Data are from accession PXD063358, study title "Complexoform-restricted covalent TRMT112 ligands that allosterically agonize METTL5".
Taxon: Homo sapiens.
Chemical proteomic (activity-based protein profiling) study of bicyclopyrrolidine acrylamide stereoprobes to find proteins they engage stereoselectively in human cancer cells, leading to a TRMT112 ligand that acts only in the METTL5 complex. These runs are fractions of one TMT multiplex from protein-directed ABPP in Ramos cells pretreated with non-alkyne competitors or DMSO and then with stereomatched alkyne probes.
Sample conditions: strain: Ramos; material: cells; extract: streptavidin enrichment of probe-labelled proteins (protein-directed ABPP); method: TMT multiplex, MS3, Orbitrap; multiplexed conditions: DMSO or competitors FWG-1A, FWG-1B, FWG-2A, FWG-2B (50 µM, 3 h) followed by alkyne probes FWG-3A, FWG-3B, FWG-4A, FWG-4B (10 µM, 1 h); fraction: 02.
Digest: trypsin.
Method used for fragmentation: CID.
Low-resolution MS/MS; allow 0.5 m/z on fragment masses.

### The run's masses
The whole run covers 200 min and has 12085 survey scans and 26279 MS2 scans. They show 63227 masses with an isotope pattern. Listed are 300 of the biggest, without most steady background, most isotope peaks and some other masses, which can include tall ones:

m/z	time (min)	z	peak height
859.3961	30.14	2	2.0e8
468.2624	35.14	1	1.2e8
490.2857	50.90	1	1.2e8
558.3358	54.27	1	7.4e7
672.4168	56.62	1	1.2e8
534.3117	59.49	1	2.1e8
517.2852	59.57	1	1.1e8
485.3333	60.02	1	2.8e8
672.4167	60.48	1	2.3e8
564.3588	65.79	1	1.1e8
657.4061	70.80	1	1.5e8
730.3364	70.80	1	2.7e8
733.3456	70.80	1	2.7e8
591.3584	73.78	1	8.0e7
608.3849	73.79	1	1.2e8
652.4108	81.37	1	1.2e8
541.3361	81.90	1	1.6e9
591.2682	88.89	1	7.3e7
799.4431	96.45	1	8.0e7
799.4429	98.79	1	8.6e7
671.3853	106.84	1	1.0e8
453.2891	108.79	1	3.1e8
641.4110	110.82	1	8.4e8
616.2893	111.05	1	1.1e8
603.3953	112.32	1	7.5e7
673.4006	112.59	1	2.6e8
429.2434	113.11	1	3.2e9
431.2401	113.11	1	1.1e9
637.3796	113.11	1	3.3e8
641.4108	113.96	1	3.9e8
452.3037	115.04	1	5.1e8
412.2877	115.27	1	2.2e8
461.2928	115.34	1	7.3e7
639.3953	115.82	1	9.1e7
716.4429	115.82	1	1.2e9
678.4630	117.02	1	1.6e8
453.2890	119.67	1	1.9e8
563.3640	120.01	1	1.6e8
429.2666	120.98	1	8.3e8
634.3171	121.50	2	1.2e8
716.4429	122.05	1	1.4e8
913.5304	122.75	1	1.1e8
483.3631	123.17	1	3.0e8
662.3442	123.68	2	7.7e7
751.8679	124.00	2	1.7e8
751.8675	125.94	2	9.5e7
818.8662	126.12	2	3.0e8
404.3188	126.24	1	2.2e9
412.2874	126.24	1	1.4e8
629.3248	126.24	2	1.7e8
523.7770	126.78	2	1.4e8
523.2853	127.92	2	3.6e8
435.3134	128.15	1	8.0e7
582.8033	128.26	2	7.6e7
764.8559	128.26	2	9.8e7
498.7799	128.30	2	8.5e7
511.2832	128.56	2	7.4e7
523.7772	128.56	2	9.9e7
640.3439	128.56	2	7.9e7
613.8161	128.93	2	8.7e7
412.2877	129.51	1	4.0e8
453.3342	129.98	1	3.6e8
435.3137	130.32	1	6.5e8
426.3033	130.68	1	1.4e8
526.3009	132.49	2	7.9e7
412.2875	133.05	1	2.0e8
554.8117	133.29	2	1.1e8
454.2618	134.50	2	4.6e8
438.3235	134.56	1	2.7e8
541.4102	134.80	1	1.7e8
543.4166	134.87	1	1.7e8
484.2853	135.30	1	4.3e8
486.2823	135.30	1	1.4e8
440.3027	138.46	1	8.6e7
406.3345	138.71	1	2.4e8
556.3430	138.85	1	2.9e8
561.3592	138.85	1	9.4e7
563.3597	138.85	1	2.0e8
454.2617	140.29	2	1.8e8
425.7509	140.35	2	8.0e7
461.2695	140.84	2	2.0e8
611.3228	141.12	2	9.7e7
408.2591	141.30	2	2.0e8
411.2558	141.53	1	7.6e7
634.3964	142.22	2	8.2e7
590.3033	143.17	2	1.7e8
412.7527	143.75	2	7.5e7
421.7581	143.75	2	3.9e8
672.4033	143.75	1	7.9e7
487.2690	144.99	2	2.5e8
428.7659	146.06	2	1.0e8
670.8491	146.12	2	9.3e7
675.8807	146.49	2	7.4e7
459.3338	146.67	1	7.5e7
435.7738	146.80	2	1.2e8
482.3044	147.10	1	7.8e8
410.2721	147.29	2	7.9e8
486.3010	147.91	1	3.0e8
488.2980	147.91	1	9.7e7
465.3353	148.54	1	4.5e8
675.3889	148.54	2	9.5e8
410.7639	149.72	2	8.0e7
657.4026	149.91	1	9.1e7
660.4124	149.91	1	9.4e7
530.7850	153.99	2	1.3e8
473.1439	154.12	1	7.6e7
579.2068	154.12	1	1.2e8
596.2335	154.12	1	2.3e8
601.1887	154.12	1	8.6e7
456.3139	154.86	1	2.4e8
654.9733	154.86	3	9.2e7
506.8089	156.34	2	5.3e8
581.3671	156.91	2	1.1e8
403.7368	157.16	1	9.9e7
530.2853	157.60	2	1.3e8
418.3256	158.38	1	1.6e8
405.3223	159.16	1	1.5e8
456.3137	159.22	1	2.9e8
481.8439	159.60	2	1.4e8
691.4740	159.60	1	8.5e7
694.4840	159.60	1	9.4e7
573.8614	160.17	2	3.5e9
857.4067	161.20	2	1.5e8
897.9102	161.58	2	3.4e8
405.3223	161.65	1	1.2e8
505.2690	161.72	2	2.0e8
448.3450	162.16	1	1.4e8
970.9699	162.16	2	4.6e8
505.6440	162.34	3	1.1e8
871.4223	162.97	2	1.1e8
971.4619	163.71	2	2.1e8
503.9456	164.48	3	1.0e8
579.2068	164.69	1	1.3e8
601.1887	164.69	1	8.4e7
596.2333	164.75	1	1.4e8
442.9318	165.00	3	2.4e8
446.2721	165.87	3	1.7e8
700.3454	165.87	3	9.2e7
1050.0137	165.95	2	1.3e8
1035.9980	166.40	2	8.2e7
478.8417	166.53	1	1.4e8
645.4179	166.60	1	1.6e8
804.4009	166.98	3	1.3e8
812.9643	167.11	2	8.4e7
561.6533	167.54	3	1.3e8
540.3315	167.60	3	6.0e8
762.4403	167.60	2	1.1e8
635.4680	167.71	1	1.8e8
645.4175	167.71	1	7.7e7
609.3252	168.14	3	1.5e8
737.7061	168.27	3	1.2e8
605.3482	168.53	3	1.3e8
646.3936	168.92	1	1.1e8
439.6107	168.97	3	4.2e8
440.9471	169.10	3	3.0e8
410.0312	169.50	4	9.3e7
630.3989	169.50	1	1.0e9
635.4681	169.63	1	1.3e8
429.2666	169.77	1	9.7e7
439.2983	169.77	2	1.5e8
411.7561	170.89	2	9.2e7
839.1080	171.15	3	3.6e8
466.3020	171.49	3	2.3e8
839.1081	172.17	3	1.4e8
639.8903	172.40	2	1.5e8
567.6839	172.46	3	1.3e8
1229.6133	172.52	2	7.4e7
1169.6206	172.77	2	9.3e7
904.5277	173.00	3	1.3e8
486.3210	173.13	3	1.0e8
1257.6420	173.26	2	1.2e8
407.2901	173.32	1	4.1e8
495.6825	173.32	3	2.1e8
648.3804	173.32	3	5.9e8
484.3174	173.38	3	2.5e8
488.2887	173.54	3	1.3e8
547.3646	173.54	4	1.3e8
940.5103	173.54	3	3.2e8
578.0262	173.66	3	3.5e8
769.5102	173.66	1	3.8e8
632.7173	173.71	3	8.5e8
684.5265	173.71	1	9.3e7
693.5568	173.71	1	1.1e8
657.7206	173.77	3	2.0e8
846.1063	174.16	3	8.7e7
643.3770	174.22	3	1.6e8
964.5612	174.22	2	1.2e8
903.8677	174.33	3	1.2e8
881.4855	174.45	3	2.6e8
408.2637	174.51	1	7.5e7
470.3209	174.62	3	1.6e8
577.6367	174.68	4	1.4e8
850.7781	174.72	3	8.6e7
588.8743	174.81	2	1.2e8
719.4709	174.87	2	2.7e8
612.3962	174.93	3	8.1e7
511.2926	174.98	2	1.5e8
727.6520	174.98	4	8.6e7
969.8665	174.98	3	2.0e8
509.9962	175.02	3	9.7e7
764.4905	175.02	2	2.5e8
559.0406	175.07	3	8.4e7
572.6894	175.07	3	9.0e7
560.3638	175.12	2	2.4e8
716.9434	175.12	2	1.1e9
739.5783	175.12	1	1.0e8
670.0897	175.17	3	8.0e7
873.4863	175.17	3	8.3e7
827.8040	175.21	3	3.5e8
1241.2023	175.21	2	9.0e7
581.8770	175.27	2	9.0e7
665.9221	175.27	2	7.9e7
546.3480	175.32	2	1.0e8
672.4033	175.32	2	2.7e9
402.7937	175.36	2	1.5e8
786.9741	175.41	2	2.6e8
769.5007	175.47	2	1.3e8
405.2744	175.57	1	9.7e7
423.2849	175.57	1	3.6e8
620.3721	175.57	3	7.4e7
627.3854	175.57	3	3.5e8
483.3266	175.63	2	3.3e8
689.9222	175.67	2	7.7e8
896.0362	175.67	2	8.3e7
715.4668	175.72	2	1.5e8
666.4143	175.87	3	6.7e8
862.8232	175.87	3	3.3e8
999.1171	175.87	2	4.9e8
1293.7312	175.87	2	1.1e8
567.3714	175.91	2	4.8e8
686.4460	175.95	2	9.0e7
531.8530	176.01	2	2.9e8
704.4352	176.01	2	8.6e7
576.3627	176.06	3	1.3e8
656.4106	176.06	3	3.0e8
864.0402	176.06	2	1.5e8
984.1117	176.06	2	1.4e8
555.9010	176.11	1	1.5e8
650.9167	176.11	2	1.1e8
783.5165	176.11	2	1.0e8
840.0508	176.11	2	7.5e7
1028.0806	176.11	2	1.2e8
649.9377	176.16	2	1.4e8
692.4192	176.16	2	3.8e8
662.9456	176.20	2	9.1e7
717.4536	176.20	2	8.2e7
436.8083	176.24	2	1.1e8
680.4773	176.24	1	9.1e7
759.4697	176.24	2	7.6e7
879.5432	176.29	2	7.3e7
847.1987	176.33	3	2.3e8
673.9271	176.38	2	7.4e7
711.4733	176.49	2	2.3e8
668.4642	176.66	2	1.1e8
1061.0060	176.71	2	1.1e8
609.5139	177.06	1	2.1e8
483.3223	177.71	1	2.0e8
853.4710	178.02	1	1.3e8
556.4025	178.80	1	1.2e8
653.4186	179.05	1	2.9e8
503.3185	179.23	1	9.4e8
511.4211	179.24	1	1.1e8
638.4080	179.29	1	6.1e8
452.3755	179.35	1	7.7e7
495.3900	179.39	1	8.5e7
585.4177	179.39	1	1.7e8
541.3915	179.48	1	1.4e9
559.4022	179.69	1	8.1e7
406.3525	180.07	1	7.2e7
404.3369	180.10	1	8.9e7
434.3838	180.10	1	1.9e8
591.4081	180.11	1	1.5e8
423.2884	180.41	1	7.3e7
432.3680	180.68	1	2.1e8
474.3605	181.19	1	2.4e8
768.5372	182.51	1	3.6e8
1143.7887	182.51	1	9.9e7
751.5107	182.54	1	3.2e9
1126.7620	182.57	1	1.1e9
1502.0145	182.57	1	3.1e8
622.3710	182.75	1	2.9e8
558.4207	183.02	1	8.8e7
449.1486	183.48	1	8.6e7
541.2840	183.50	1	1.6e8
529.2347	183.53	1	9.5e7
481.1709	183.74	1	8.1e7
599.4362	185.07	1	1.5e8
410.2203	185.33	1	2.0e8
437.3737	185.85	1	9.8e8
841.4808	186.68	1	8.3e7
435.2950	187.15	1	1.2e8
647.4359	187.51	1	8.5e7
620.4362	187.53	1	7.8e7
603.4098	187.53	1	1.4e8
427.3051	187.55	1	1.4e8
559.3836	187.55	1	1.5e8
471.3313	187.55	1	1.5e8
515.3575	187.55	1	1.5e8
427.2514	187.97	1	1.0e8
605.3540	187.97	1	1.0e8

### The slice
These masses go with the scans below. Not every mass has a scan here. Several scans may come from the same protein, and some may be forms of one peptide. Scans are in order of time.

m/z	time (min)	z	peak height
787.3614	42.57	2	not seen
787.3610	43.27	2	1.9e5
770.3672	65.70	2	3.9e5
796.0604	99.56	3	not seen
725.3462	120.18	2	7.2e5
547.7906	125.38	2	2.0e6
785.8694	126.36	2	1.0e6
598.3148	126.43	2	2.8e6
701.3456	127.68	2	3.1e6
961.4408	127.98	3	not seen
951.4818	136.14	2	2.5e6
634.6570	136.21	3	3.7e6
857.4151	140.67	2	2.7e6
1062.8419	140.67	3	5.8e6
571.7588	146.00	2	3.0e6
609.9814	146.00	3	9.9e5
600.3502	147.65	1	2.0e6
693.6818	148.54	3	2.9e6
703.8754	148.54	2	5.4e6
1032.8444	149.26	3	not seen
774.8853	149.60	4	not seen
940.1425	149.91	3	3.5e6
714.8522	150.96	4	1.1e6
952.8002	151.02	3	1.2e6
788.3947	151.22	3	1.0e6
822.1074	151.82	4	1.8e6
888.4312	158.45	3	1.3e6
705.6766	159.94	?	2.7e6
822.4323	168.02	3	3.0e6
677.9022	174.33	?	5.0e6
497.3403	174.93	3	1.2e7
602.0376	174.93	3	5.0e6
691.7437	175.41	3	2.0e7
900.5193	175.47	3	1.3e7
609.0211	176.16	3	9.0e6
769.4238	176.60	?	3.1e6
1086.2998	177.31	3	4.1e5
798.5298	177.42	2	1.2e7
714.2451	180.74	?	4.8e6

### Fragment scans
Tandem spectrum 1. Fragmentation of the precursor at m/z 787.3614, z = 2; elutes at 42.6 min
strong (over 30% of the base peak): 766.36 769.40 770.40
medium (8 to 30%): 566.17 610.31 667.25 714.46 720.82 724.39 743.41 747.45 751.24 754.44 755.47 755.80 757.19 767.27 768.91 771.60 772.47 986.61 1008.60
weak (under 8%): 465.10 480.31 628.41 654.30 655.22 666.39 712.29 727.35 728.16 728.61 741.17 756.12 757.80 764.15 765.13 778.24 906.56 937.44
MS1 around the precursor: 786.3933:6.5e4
Peak identities: 465.10 y4, 566.17 y5 or b3, 751.24 y7, 766.36 b5, 767.27 b5 13C, 937.44 b7, 1008.60 b8
Sequence: (tmtpro)-SSSSLGNATSDED (75%) / something else (25%)
Protein: Cell division cycle-associated protein 2 (CDCA2, Q69YH5), if the peptide is right

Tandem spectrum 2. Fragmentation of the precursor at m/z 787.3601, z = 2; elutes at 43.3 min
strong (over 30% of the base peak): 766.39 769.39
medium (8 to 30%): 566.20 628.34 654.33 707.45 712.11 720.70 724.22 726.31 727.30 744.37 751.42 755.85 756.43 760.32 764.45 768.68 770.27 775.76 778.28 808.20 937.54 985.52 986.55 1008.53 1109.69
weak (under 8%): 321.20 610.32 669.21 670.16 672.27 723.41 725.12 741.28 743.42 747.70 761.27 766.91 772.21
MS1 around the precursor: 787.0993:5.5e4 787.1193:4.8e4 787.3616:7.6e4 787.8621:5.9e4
Peak identities: 566.20 y5 or b3, 751.42 y7, 766.39 b5, 778.28 p-H2O²⁺, 808.20 y8, 937.54 b7, 1008.53 b8 or y10, 1109.69 b9
Sequence: (tmtpro)-SSSSLGNATSDED (99%)
Protein: Cell division cycle-associated protein 2 (CDCA2, Q69YH5)

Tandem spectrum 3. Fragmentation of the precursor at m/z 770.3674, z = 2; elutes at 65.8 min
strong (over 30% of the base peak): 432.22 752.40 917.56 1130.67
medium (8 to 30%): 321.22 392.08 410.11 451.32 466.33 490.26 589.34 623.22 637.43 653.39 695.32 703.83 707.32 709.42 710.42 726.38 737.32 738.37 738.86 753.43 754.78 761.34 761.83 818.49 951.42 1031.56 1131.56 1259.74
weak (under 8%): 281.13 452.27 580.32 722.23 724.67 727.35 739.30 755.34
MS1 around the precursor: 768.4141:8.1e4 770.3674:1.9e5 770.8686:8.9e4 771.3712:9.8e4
Peak identities: 281.13 y2, 392.08 y3-H2O, 410.11 y3, 490.26 b2, 589.34 b3, 623.22 y5, 722.23 y6, 761.34 p-H2O²⁺, 818.49 b6, 917.56 b7, 951.42 y9, 1031.56 b8, 1130.67 b9, 1131.56 b9 13C, 1259.74 b10
Sequence: (tmtpro)-GQVGGDVNVEM(ox)D (99%)
Protein: Keratin, type I cytoskeletal 14 (KRT14, P02533) (or a close relative), a common contaminant

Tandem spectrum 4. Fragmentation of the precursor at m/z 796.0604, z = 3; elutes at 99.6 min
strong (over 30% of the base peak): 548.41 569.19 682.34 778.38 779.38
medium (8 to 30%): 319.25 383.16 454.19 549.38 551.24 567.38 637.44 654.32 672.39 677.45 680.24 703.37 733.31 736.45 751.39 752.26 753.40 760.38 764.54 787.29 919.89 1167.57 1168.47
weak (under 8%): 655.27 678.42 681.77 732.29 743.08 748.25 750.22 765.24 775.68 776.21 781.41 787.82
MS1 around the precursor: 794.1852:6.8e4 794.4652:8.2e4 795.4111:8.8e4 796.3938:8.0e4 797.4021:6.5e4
Peak identities: 548.41 y2, 549.38 y2 13C, 654.32 b3-H2O, 655.27 b3-H2O 13C, 672.39 b3, 677.45 y3, 681.77 b9-H2O²⁺, 751.39 b4-H2O, 919.89 b13²⁺ or b14-H3PO4²⁺
Sequence: (tmtpro)-S(ph)VTPPEEQQEAEEPK(tmtpro) (35%) / something else (65%)
Protein: M-phase inducer phosphatase 2 (CDC25B, P30305), if the peptide is right

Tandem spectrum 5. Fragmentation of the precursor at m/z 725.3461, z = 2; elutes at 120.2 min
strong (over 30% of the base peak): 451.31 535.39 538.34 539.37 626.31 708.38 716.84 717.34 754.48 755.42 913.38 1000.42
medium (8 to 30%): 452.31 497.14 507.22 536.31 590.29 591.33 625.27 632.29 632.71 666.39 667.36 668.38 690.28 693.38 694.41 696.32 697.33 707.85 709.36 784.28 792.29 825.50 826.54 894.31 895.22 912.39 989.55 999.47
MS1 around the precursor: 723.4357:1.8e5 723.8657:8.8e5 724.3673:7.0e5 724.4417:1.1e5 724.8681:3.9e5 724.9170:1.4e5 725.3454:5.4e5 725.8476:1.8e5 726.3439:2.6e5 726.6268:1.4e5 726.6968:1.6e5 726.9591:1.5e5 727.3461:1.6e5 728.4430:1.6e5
Peak identities: 451.31 y1, 452.31 y1 13C, 538.34 y2, 539.37 y2 13C, 625.27 b5, 667.36 y3, 696.32 b6, 716.84 p-H2O²⁺, 754.48 y4, 825.50 y5, 894.31 b8-H2O, 912.39 b8, 999.47 b9
Sequence: DAM(ox)QYASESK(tmtpro) (99%)
Protein: Clathrin heavy chain 1 (CLTC, Q00610)

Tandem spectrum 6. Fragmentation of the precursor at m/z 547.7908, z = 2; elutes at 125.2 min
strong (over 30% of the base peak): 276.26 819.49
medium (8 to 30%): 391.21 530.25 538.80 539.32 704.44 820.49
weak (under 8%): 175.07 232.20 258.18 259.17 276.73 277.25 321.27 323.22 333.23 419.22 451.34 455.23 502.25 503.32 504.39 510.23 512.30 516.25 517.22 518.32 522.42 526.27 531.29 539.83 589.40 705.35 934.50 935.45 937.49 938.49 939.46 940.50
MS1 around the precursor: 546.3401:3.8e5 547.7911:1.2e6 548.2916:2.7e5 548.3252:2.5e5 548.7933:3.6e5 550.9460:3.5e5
Peak identities: 175.07 y1, 258.18 y2-H2O, 259.17 y2-NH3, 276.26 y2, 391.21 y3, 419.22 b1, 518.32 b2, 538.80 p-H2O²⁺, 589.40 b3, 704.44 b4, 705.35 b4 13C, 819.49 b5, 820.49 b5 13C
Sequence: (tmtpro)-NVADDTR (85%) / something else (15%)
Protein: Serine/arginine-rich splicing factor 10 (SRSF10, O75494)

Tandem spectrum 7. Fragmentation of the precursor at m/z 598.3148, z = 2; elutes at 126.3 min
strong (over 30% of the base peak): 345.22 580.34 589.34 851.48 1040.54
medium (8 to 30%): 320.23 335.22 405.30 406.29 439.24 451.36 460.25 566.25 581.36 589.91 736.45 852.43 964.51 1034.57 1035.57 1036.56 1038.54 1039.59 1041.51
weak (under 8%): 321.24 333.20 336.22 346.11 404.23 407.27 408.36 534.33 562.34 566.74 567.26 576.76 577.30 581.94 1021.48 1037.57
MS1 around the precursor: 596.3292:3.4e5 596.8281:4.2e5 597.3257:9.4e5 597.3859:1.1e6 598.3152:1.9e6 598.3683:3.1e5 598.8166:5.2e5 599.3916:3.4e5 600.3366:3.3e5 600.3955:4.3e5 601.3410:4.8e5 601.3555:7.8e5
Peak identities: 345.22 y3, 460.25 y4, 736.45 b4, 851.48 b5, 852.43 b5 13C, 964.51 b6, 1021.48 b7
Sequence: (tmtpro)-SQSEDLGR (99%)
Protein: Cell division cycle-associated protein 2 (CDCA2, Q69YH5)

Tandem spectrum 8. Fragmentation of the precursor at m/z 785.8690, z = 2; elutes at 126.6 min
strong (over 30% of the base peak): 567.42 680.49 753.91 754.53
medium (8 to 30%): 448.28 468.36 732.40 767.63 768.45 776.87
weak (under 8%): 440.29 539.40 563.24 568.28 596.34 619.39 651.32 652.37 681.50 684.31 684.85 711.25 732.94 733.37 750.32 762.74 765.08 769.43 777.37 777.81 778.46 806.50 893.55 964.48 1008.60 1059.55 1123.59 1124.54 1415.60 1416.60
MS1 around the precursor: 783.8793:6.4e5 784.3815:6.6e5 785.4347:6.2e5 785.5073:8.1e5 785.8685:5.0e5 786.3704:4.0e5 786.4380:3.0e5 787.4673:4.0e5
Peak identities: 448.28 y4, 563.24 y5, 619.39 b4, 776.87 p-H2O²⁺, 1008.60 b7, 1123.59 b8, 1124.54 b8 13C
Sequence: (tmtpro)-GAGEM(ox)LEDGSER (90%)
Protein: Anaphase-promoting complex subunit 16 (ANAPC16, Q96DE5)

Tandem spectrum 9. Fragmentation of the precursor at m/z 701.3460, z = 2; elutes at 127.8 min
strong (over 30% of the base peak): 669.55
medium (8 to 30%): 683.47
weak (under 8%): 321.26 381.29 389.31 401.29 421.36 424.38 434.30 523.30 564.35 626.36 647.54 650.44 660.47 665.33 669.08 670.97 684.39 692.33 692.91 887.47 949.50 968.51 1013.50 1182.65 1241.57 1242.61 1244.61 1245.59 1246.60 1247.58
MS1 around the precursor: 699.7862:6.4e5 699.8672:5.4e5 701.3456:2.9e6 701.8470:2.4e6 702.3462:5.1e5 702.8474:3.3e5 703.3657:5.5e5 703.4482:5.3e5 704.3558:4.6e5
Peak identities: 389.31 y3, 692.33 p-H2O²⁺, 1013.50 b6
Sequence: (tmtpro)-ESEM(ox)TDLTR (75%) / (tmtpro)-EESSEFDVR (10%)
More than one peptide fits the precursor and some of the fragments.
Protein: Cell division cycle-associated protein 2 (CDCA2, Q69YH5), if the peptide is right

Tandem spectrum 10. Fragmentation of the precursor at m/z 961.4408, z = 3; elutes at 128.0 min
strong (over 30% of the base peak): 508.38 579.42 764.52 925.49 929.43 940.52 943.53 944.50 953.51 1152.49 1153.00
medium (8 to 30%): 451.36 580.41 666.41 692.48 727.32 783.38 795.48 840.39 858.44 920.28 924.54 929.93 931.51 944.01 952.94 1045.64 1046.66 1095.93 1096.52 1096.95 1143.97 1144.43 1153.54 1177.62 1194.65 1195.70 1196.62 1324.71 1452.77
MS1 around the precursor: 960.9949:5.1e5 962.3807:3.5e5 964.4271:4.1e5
Peak identities: 451.36 y1, 508.38 y2, 579.42 y3, 580.41 y3 13C, 692.48 y4, 727.32 b8-H2O, 840.39 b9-H2O, 858.44 b9, 931.51 a10, 953.51 y15-H2O²⁺, 1095.93 b21²⁺, 1152.49 b22²⁺
Sequence: EGDEVGTGITDDNEDENSANQIAGK(tmtpro) (60%) / something else (40%)
Protein: Integrator complex subunit 14 (INTS14, Q96SY0), if the peptide is right

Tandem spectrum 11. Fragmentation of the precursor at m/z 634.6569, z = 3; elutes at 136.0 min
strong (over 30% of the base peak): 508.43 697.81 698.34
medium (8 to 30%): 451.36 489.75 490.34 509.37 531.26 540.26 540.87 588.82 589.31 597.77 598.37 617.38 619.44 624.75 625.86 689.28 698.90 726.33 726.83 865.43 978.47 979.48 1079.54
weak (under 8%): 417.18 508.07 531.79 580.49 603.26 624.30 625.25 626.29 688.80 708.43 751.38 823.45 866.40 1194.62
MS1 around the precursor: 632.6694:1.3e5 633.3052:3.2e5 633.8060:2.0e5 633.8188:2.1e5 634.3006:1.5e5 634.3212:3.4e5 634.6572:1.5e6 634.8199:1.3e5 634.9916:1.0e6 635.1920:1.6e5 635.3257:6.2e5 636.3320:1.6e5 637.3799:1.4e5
Peak identities: 451.36 y1, 489.75 b6²⁺, 508.43 y2, 509.37 y2 13C, 531.26 b7-H2O²⁺, 540.26 b7²⁺, 588.82 b8-H2O²⁺, 597.77 b8²⁺, 619.44 y3-H2O, 624.30 b9-H2O²⁺, 688.80 b10-H2O²⁺, 697.81 b10²⁺, 708.43 y4, 726.33 b11²⁺, 751.38 b4, 823.45 y5, 865.43 b5, 866.40 b5 13C, 978.47 b6, 979.48 b6 13C, 1079.54 b7, 1194.62 b8
Sequence: (tmtpro)-DSDENLTDAEGK(tmtpro) (99%)
Protein: Cell division cycle-associated protein 2 (CDCA2, Q69YH5)

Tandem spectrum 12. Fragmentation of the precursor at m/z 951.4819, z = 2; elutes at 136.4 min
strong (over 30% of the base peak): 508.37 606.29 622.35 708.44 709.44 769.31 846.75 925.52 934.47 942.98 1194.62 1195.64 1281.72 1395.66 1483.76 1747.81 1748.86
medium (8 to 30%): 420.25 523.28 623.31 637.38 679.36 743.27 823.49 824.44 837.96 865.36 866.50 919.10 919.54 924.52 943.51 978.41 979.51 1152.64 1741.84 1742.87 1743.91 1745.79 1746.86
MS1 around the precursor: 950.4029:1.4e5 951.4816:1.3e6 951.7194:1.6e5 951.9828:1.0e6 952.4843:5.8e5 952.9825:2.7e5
Same neutral mass as scan 11, in a different charge state and at about the same time. Shared peaks include scan 11's b5, b6, b8, y2, y4 and y5.
Peak identities: 420.25 b1, 508.37 y2, 622.35 b3, 623.31 b3 13C, 637.38 y3, 708.44 y4, 823.49 y5, 865.36 b5, 924.52 y6, 978.41 b6, 1194.62 b8, 1395.66 y10
Sequence: (tmtpro)-DSDENLTDAEGK(tmtpro) (99%)
Protein: Cell division cycle-associated protein 2 (CDCA2, Q69YH5)

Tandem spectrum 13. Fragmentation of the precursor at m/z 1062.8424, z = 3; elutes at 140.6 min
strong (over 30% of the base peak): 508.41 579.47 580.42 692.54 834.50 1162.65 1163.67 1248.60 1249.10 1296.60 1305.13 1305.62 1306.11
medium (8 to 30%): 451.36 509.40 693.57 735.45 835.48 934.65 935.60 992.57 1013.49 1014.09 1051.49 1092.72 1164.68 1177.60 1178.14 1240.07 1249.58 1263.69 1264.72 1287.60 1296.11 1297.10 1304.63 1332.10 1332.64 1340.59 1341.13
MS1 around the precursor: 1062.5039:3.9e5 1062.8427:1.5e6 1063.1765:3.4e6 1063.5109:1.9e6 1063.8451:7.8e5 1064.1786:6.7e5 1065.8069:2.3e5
Peak identities: 451.36 y1, 508.41 y2, 509.40 y2 13C, 579.47 y3, 580.42 y3 13C, 692.54 y4, 693.57 y4 13C, 735.45 b4, 834.50 b5, 835.48 b5 13C, 934.65 y6, 935.60 y6 13C, 992.57 b7, 1092.72 y8, 1162.65 b9, 1263.69 b10, 1304.63 b22²⁺
Sequence: (tmtpro)-EGDEVGTGITDDNEDENSANQIAGK(tmtpro) (90%)
Protein: Integrator complex subunit 14 (INTS14, Q96SY0)

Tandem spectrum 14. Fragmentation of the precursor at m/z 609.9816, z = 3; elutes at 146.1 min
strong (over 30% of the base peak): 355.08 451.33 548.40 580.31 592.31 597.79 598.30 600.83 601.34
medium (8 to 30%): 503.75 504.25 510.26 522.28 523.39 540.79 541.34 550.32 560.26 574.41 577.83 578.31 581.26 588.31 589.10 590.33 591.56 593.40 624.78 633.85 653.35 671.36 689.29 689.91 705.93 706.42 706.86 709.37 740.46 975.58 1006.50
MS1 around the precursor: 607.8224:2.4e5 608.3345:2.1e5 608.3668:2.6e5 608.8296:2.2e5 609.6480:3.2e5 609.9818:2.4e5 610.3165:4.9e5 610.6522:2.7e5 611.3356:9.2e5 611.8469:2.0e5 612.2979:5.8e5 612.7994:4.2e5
Peak identities: 355.08 y3²⁺ or b3²⁺, 451.33 y1, 503.75 b6²⁺, 560.26 b7²⁺ or y7²⁺, 580.31 y2, 581.26 y2 13C, 624.78 b8²⁺, 709.37 y3 or b3, 1006.50 b6
Sequence: (tmtpro)-EC(cam)DPAELEEK(tmtpro) (99%)
Protein: Mediator of DNA damage checkpoint protein 1 (MDC1, Q14676)

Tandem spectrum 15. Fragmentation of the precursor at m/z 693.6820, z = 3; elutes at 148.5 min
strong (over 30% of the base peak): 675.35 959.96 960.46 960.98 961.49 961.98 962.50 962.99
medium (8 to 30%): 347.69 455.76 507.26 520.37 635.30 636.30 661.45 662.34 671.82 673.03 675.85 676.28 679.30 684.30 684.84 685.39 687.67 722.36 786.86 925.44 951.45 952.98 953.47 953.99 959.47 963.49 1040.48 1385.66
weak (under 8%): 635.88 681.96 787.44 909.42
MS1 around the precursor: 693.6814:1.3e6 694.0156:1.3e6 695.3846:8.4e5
Peak identities: 455.76 y5²⁺, 507.26 b2, 520.37 y6²⁺, 635.30 y8²⁺, 636.30 b3, 679.30 y9²⁺, 684.30 b10-H2O²⁺, 687.67 p-H2O³⁺, 722.36 y10²⁺, 786.86 y11²⁺, 909.42 b11²⁺, 952.98 b12²⁺, 1040.48 b7, 1385.66 b10
Sequence: (tmtpro)-SDESSTEETDK(tmtpro)SR (99%)
Protein: THO complex subunit 2 (THOC2, Q8NI27)

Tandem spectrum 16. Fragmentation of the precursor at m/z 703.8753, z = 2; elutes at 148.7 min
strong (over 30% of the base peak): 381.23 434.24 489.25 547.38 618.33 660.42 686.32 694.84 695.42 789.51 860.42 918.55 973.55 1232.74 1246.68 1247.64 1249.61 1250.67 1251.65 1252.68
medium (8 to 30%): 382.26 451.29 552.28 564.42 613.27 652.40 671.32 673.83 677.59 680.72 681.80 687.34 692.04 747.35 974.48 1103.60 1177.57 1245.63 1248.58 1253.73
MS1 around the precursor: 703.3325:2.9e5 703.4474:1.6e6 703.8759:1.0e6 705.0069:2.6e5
Peak identities: 434.24 b1, 489.25 y4, 547.38 b2, 618.33 y5, 660.42 b3, 694.84 p-H2O²⁺, 747.35 y6, 789.51 b4, 860.42 y7, 918.55 b5, 973.55 y8, 974.48 y8 13C, 1103.60 b7, 1232.74 b8
Sequence: (tmtpro)-EILEENAER (99%)
Protein: Kinesin-like protein KIF20B (KIF20B, Q96Q89)

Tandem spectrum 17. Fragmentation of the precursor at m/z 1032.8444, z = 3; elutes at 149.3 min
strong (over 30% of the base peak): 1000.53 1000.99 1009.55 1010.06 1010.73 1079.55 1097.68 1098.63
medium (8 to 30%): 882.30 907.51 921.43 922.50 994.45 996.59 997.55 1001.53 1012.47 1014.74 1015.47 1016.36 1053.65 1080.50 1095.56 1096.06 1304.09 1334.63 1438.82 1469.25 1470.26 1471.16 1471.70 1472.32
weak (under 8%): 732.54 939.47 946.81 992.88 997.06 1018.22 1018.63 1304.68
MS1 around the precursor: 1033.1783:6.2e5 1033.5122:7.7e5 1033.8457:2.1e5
Peak identities: 882.30 y17²⁺, 907.51 b6, 996.59 y10, 1000.53 b17²⁺, 1009.55 y20²⁺, 1079.55 b8, 1080.50 b8 13C, 1095.56 y22²⁺, 1097.68 y11, 1098.63 y11 13C, 1304.09 y26²⁺, 1334.63 b11, 1438.82 y14
Sequence: (tmtpro)-ADEASEGDSPAPARPEDTPPAPPPPPAR (90%)
Protein: F-box only protein 46 (FBXO46, Q6PJ61)

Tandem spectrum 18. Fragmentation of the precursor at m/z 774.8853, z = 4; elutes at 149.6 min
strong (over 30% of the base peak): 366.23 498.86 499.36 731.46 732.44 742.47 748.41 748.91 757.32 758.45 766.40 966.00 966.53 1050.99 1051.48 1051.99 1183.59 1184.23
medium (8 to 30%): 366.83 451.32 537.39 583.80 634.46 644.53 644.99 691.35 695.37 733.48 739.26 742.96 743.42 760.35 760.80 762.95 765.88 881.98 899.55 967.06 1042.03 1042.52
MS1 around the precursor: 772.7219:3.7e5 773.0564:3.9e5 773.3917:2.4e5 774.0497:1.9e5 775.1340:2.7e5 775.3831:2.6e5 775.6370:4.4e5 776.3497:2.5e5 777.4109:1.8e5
Peak identities: 366.23 y7²⁺, 498.86 y10²⁺, 537.39 y5, 583.80 b9²⁺, 634.46 y6, 644.53 y19³⁺, 691.35 b4, 731.46 y7, 732.44 y7 13C, 760.35 b5-H2O, 881.98 y17²⁺, 899.55 y9, 966.00 y19²⁺, 1042.03 b18-H2O²⁺, 1051.48 b18²⁺, 1183.59 b21²⁺
Sequence: (tmtpro)-ADEASEGDSPAPARPEDTPPAPPPPPAR (90%)
Protein: F-box only protein 46 (FBXO46, Q6PJ61)

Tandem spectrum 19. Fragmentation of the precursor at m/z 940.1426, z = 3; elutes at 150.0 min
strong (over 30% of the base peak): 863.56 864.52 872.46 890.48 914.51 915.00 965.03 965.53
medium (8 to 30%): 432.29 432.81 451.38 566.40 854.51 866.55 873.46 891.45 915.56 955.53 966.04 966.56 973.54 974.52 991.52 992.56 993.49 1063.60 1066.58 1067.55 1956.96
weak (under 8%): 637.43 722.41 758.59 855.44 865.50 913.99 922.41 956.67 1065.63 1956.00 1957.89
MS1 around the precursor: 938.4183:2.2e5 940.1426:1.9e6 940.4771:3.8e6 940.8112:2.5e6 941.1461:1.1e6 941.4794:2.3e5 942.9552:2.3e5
Peak identities: 432.29 a5 or y5²⁺, 451.38 y1, 566.40 y2, 637.43 y3, 722.41 y11²⁺, 863.56 y5, 864.52 y5 13C, 872.46 b9-H2O, 873.46 b9-H2O 13C, 890.48 b9, 891.45 b9 13C, 913.99 b19²⁺, 965.03 y16²⁺, 973.54 b10-H2O, 991.52 b10, 992.56 y6, 993.49 y6 13C, 1063.60 y7, 1956.00 b20, 1956.96 b20 13C
Sequence: TETGATETVTPSEAPVLAAEPEADK(tmtpro) (90%)
Protein: Thioredoxin domain-containing protein 5 (TXNDC5, Q8NBS9)

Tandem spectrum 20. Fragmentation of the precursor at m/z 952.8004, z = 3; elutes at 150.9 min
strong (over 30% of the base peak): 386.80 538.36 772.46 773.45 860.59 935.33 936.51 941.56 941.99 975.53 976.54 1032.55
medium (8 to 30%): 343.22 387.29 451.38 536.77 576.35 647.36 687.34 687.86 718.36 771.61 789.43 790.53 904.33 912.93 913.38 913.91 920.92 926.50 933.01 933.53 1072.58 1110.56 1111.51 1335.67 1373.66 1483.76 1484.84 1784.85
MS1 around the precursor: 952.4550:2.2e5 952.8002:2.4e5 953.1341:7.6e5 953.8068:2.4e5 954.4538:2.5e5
Peak identities: 386.80 y4²⁺, 451.38 y1, 536.77 y7²⁺, 538.36 y2, 576.35 b3, 647.36 b4, 687.34 y10²⁺, 718.36 b5, 772.46 y4, 773.45 y4 13C, 789.43 b6, 790.53 b6 13C, 860.59 b7, 912.93 y15²⁺, 941.56 y16²⁺, 975.53 b8, 976.54 b8 13C, 1032.55 b9, 1072.58 y7, 1373.66 y10, 1483.76 b14, 1484.84 b14 13C, 1784.85 b17
Sequence: (tmtpro)-EAAAAAADGPPAADGEDGQDPHSK(tmtpro) (99%)
Protein: Thioredoxin domain-containing protein 5 (TXNDC5, Q8NBS9)

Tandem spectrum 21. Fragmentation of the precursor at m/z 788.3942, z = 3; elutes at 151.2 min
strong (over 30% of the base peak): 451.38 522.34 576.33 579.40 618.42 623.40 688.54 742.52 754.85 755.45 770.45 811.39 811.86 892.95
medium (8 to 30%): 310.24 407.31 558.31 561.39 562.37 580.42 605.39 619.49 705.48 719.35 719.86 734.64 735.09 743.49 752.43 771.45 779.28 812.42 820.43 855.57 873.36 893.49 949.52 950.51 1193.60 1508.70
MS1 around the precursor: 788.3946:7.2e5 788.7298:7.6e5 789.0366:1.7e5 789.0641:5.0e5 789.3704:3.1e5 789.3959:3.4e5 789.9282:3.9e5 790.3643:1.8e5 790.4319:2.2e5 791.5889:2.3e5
Peak identities: 451.38 y1, 561.39 y2-H2O, 562.37 y2-NH3, 579.40 y2, 580.42 y2 13C, 618.42 b3, 705.48 b4, 719.35 b10²⁺, 742.52 y3, 743.49 y3 13C, 754.85 b11²⁺, 811.39 b12²⁺, 820.43 b5, 855.57 y4, 873.36 y12²⁺, 892.95 b13²⁺, 949.52 b6, 1193.60 b8, 1508.70 b11
Sequence: (tmtpro)-EAISDEDEDEALYQK(tmtpro) (99%)
Protein: Transport and Golgi organization protein 6 homolog (TANGO6, Q9C0B7)

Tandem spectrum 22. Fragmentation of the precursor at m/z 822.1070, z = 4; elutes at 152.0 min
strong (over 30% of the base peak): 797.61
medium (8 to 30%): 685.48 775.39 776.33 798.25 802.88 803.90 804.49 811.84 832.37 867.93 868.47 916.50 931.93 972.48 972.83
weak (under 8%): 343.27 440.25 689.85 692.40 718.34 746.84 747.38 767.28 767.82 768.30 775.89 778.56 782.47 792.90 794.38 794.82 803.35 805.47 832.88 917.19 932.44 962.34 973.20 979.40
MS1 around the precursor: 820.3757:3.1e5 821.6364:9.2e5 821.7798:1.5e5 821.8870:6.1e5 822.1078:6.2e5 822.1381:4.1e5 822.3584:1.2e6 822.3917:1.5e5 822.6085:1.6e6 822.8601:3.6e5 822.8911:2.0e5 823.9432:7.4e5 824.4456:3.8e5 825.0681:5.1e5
Peak identities: 343.27 y3²⁺, 685.48 y3, 689.85 y9²⁺, 718.34 y10²⁺, 746.84 y11²⁺, 775.39 y12²⁺, 782.47 y4-H2O, 797.61 y26³⁺, 802.88 b21-H2O²⁺, 803.90 y13²⁺, 811.84 b21²⁺, 867.93 y15²⁺, 931.93 y17²⁺
Sequence: TDNAGDQHGGGGGGGGGAGAAGGGGGGENYDDPHK(tmtpro) (90%)
Protein: Heterogeneous nuclear ribonucleoprotein L (HNRNPL, P14866)

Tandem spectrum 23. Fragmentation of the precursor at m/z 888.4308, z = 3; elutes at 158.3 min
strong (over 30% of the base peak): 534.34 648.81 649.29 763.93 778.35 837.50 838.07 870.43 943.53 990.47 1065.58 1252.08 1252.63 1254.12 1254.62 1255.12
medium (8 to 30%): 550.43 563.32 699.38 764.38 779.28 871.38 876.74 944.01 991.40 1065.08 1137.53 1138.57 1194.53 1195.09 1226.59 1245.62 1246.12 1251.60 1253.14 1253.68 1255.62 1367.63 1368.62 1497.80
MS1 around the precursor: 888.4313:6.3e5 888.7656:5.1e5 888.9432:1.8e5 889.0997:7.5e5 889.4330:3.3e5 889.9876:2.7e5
Peak identities: 534.34 y4, 563.32 b2, 648.81 b6²⁺, 649.29 y5, 699.38 b7²⁺, 763.93 b8²⁺, 778.35 y6, 779.28 y6 13C, 837.50 b9²⁺, 943.53 b11²⁺, 990.47 y8, 991.40 y8 13C, 1065.58 b13²⁺, 1137.53 y9, 1138.57 y9 13C, 1194.53 b15²⁺, 1367.63 y11, 1368.62 y11 13C
Sequence: (tmtpro)-EEAK(tmtpro)TETEFPDEDEETR (99%)
Protein: RNA-binding protein 33 (RBM33, Q96EV2)

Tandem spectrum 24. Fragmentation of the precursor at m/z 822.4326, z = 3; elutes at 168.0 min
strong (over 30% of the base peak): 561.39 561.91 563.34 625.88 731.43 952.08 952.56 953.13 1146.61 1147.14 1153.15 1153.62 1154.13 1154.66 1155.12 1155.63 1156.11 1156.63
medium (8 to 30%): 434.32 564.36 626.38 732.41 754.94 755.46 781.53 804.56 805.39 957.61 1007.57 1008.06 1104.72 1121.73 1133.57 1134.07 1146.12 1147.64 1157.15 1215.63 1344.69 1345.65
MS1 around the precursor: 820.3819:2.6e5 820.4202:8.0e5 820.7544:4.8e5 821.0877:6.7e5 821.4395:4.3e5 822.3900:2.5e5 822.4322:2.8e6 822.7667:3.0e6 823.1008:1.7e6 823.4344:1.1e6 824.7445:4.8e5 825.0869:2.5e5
Peak identities: 434.32 b1, 561.39 y9²⁺, 563.34 b2, 564.36 b2 13C, 625.88 y10²⁺, 731.43 b4, 732.41 b4 13C, 754.94 y12²⁺, 781.53 y6-NH3, 952.08 y16²⁺, 957.61 b6, 1007.57 y8-NH3 or y17-H2O²⁺, 1104.72 y9-NH3, 1121.73 y9, 1146.12 b17²⁺, 1215.63 b8, 1344.69 b9, 1345.65 b9 13C
Sequence: (tmtpro)-EEPAPEEEEPLLLQRPER (90%)
Protein: U3 small nucleolar RNA-associated protein 14 homolog A (UTP14A, Q9BVJ6)

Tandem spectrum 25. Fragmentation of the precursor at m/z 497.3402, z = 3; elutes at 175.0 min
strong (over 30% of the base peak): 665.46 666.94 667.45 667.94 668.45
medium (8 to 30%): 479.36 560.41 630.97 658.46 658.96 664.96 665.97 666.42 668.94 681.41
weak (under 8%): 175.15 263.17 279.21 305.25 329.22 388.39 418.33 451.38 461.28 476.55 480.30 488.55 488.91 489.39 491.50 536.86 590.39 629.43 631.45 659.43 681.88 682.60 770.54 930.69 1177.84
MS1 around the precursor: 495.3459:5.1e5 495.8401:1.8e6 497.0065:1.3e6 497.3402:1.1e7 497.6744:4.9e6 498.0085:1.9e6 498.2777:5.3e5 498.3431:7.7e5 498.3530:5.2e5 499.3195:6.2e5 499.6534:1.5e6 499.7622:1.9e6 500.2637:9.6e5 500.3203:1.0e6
Peak identities: 175.15 y1, 418.33 b1, 461.28 a2, 489.39 b2, 491.50 p-H2O³⁺, 536.86 y7²⁺, 560.41 b3, 590.39 y2-NH3, 658.46 b7²⁺, 770.54 b5, 930.69 y5
Sequence: (tmtpro)-LAAPLLK(tmtpro)R (90%)
Protein: Delta-1-pyrroline-5-carboxylate synthase (ALDH18A1, P54886)

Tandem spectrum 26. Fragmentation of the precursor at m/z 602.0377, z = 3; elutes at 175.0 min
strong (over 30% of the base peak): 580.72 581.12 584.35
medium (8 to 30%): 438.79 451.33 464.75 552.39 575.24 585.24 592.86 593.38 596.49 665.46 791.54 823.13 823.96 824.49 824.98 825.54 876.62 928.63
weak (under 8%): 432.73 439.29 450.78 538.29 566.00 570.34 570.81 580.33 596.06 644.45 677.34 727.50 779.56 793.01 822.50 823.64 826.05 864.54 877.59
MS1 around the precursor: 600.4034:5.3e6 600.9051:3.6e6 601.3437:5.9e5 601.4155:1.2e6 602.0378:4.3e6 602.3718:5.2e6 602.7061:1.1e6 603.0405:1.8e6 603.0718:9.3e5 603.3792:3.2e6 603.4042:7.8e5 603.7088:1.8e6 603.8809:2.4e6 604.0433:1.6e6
Peak identities: 438.79 y5²⁺, 451.33 y1, 464.75 b5²⁺, 552.39 y2, 570.34 b7²⁺, 580.72 y7²⁺, 644.45 b3, 665.46 y3, 677.34 b9²⁺, 779.56 y4, 791.54 b4, 876.62 y5, 877.59 y5 13C, 928.63 b5
Sequence: (tmtpro)-LLLM(ox)HPNLTK(tmtpro) (99%)
Protein: Transmembrane protein 214 (TMEM214, Q6NUQ4)

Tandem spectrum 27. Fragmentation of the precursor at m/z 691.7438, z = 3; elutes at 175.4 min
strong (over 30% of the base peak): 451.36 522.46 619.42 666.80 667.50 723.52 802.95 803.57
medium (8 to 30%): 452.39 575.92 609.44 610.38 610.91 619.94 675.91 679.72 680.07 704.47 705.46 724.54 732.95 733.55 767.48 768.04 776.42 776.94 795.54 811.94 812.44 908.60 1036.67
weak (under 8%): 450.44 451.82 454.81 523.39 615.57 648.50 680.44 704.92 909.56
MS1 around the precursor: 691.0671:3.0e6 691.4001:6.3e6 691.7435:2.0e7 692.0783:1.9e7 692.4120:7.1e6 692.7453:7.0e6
Peak identities: 451.36 y1, 454.81 b5²⁺, 522.46 y2, 523.39 y2 13C, 575.92 b7²⁺, 609.44 y3, 610.38 b8-H2O²⁺, 619.42 b8²⁺, 648.50 y4-H2O, 675.91 b9²⁺, 704.47 b10²⁺, 705.46 y5-H2O, 723.52 y5, 724.54 y5 13C, 732.95 b11²⁺, 767.48 b12-H2O²⁺ or a4, 776.42 b12²⁺, 795.54 b4, 802.95 b13-H2O²⁺, 811.94 b13²⁺, 908.60 b5, 909.56 b5 13C, 1036.67 b6
Sequence: (tmtpro)-LTYLLQNSLGGSAK(tmtpro) (99%)
Protein: Kinesin-like protein KIFC1 (KIFC1, Q9BW19)

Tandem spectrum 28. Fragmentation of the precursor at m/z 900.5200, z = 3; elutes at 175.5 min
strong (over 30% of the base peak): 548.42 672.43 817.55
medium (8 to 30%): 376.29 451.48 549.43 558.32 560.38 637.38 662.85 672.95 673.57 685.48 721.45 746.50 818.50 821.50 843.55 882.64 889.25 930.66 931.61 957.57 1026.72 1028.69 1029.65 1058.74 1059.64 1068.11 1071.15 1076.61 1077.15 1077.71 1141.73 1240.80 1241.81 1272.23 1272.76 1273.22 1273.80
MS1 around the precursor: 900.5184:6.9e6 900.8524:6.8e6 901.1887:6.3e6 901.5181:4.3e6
Peak identities: 376.29 b1, 451.48 y1, 548.42 y2, 549.43 y2 13C, 560.38 b3, 637.38 b10²⁺, 685.48 y3, 721.45 b12-H2O²⁺, 746.50 b4, 817.55 b5, 818.50 b5 13C, 821.50 y14²⁺, 843.55 y5, 930.66 b6, 931.61 b6 13C, 957.57 y6, 1028.69 y7, 1029.65 y7 13C, 1058.74 b7, 1059.64 b7 13C, 1076.61 b19²⁺, 1141.73 y8, 1240.80 y9, 1241.81 y9 13C
Sequence: (tmtpro)-AALWALQGGTSVVIANGTHPK(tmtpro) (99%)
Protein: Delta-1-pyrroline-5-carboxylate synthase (ALDH18A1, P54886)

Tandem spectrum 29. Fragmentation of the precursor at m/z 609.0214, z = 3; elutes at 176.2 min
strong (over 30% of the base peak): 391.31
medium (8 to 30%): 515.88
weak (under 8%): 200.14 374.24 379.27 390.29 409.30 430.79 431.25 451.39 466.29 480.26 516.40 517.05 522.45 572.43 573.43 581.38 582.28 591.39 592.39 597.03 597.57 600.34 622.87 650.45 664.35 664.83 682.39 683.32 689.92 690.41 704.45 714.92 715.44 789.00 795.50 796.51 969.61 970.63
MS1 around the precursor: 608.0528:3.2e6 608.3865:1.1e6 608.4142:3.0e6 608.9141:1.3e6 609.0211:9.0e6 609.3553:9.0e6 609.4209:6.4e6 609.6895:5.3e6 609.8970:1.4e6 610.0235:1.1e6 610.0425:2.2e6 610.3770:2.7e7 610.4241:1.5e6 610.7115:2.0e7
Peak identities: 379.27 y3, 515.88 b7²⁺, 572.43 b8²⁺, 581.38 y5, 597.03 y11²⁺, 682.39 y6, 683.32 y6 13C, 795.50 y7, 796.51 y7 13C
Sequence: (tmtpro)-VTQALNVLTTTFGR (90%)
Protein: Integrator complex assembly factor BRAT1 (BRAT1, Q6PJG6)

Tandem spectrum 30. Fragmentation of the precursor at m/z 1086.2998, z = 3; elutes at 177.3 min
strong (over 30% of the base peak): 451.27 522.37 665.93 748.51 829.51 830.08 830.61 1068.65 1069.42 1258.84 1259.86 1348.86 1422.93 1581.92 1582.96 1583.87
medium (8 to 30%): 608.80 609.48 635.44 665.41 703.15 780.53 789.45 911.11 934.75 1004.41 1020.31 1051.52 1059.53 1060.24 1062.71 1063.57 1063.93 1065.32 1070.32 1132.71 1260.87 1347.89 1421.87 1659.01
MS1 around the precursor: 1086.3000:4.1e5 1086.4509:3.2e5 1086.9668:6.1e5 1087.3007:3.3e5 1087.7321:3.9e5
Peak identities: 451.27 y1, 522.37 y2, 635.44 y3, 665.41 b3-NH3 or b10-H2O²⁺, 748.51 y4, 789.45 b13²⁺, 829.51 b14-H2O²⁺ or y5-H2O, 934.75 y6, 1062.71 y7 or b7, 1258.84 y9, 1259.86 y9 13C, 1347.89 b10, 1421.87 y10, 1581.92 y11
Sequence: (tmtpro)-ITYPLGLATLGATVC(cam)YPVQSVIIAK(tmtpro) (90%)
Protein: MICOS complex subunit MIC27 (APOOL, Q6UXV4)

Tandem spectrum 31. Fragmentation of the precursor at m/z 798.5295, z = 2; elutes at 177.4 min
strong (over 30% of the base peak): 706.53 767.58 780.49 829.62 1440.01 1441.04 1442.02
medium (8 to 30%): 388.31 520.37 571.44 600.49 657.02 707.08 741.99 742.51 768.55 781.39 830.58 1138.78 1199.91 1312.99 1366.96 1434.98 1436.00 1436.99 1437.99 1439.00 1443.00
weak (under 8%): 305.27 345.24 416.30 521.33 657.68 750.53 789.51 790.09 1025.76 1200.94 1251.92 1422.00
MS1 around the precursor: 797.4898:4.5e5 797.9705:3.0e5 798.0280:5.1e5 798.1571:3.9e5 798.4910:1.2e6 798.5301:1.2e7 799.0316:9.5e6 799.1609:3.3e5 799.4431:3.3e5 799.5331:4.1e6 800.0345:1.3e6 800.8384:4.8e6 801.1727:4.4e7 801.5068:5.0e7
Peak identities: 345.24 y3, 571.44 y5, 600.49 y8²⁺, 657.02 y9²⁺, 706.53 y10²⁺, 741.99 y11²⁺, 750.53 y7-NH3, 767.58 y7, 768.55 y7 13C, 789.51 p-H2O²⁺, 829.62 b5, 830.58 b5 13C, 1025.76 b7, 1138.78 b8, 1199.91 y8, 1200.94 y8 13C, 1251.92 b9, 1312.99 y9, 1422.00 b11
Sequence: (ac)-AAVLK(tmtpro)PVLLGLR (99%)
Protein: Programmed cell death protein 2-like (PDCD2L, Q9BRP1)

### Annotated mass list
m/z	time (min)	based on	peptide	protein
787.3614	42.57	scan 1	(tmtpro)-SSSSLGNATSDED (uncertain)	CDCA2, if the peptide is right
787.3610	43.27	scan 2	(tmtpro)-SSSSLGNATSDED	CDCA2
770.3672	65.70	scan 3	(tmtpro)-GQVGGDVNVEM(ox)D	KRT14 (or a close relative), a contaminant
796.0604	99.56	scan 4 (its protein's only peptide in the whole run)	(tmtpro)-S(ph)VTPPEEQQEAEEPK(tmtpro) (only a guess)	CDC25B, if the peptide is right (rests on one peptide)
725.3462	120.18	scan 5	DAM(ox)QYASESK(tmtpro)	CLTC
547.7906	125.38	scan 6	(tmtpro)-NVADDTR	SRSF10
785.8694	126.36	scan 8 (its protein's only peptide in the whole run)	(tmtpro)-GAGEM(ox)LEDGSER	ANAPC16 (rests on one peptide)
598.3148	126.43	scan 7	(tmtpro)-SQSEDLGR	CDCA2
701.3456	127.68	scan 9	(tmtpro)-ESEM(ox)TDLTR (uncertain)	CDCA2, if the peptide is right
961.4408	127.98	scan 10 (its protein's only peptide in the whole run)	EGDEVGTGITDDNEDENSANQIAGK(tmtpro) (uncertain)	INTS14, if the peptide is right (rests on one peptide)
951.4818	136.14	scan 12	(tmtpro)-DSDENLTDAEGK(tmtpro)	CDCA2
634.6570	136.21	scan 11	(tmtpro)-DSDENLTDAEGK(tmtpro)	CDCA2
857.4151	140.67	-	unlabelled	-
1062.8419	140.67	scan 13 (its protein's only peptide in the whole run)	(tmtpro)-EGDEVGTGITDDNEDENSANQIAGK(tmtpro)	INTS14 (rests on one peptide)
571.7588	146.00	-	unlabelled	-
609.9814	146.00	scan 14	(tmtpro)-EC(cam)DPAELEEK(tmtpro)	MDC1
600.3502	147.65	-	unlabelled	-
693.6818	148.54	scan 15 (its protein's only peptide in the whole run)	(tmtpro)-SDESSTEETDK(tmtpro)SR	THOC2 (rests on one peptide)
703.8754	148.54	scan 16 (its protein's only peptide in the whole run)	(tmtpro)-EILEENAER	KIF20B (rests on one peptide)
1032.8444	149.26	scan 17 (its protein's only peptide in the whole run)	(tmtpro)-ADEASEGDSPAPARPEDTPPAPPPPPAR	FBXO46 (rests on one peptide)
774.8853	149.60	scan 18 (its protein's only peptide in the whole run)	(tmtpro)-ADEASEGDSPAPARPEDTPPAPPPPPAR	FBXO46 (rests on one peptide)
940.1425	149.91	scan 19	TETGATETVTPSEAPVLAAEPEADK(tmtpro)	TXNDC5
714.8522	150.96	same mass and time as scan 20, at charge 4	(tmtpro)-EAAAAAADGPPAADGEDGQDPHSK(tmtpro)	TXNDC5
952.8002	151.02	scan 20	(tmtpro)-EAAAAAADGPPAADGEDGQDPHSK(tmtpro)	TXNDC5
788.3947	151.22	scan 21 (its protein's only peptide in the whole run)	(tmtpro)-EAISDEDEDEALYQK(tmtpro)	TANGO6 (rests on one peptide)
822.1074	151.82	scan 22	TDNAGDQHGGGGGGGGGAGAAGGGGGGENYDDPHK(tmtpro)	HNRNPL
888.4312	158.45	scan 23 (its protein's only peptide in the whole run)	(tmtpro)-EEAK(tmtpro)TETEFPDEDEETR	RBM33 (rests on one peptide)
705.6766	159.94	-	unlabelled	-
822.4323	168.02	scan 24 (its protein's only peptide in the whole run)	(tmtpro)-EEPAPEEEEPLLLQRPER	UTP14A (rests on one peptide)
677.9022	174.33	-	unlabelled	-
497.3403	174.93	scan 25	(tmtpro)-LAAPLLK(tmtpro)R	ALDH18A1
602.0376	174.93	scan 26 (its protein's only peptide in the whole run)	(tmtpro)-LLLM(ox)HPNLTK(tmtpro)	TMEM214 (rests on one peptide)
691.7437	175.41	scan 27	(tmtpro)-LTYLLQNSLGGSAK(tmtpro)	KIFC1
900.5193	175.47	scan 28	(tmtpro)-AALWALQGGTSVVIANGTHPK(tmtpro)	ALDH18A1
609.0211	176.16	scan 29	(tmtpro)-VTQALNVLTTTFGR	BRAT1
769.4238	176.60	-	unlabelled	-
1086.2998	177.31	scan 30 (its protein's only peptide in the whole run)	(tmtpro)-ITYPLGLATLGATVC(cam)YPVQSVIIAK(tmtpro)	APOOL (rests on one peptide)
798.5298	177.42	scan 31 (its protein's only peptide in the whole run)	(ac)-AAVLK(tmtpro)PVLLGLR	PDCD2L (rests on one peptide)
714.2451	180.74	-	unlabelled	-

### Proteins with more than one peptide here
- Scans 2, 7, 11 and 12: 3 peptides of Cell division cycle-associated protein 2 (CDCA2, Q69YH5). These scans cover residues 209-220, 665-677 and 806-813 of its 1023 residues. Scans 1 and 9 may belong here too.
- Scans 19 and 20: 2 peptides of Thioredoxin domain-containing protein 5 (TXNDC5, Q8NBS9). These scans cover residues 40-63 and 297-321 of its 432 residues.
- Scans 25 and 28: 2 peptides of Delta-1-pyrroline-5-carboxylate synthase (ALDH18A1, P54886). These scans cover residues 314-334 and 418-425 of its 795 residues.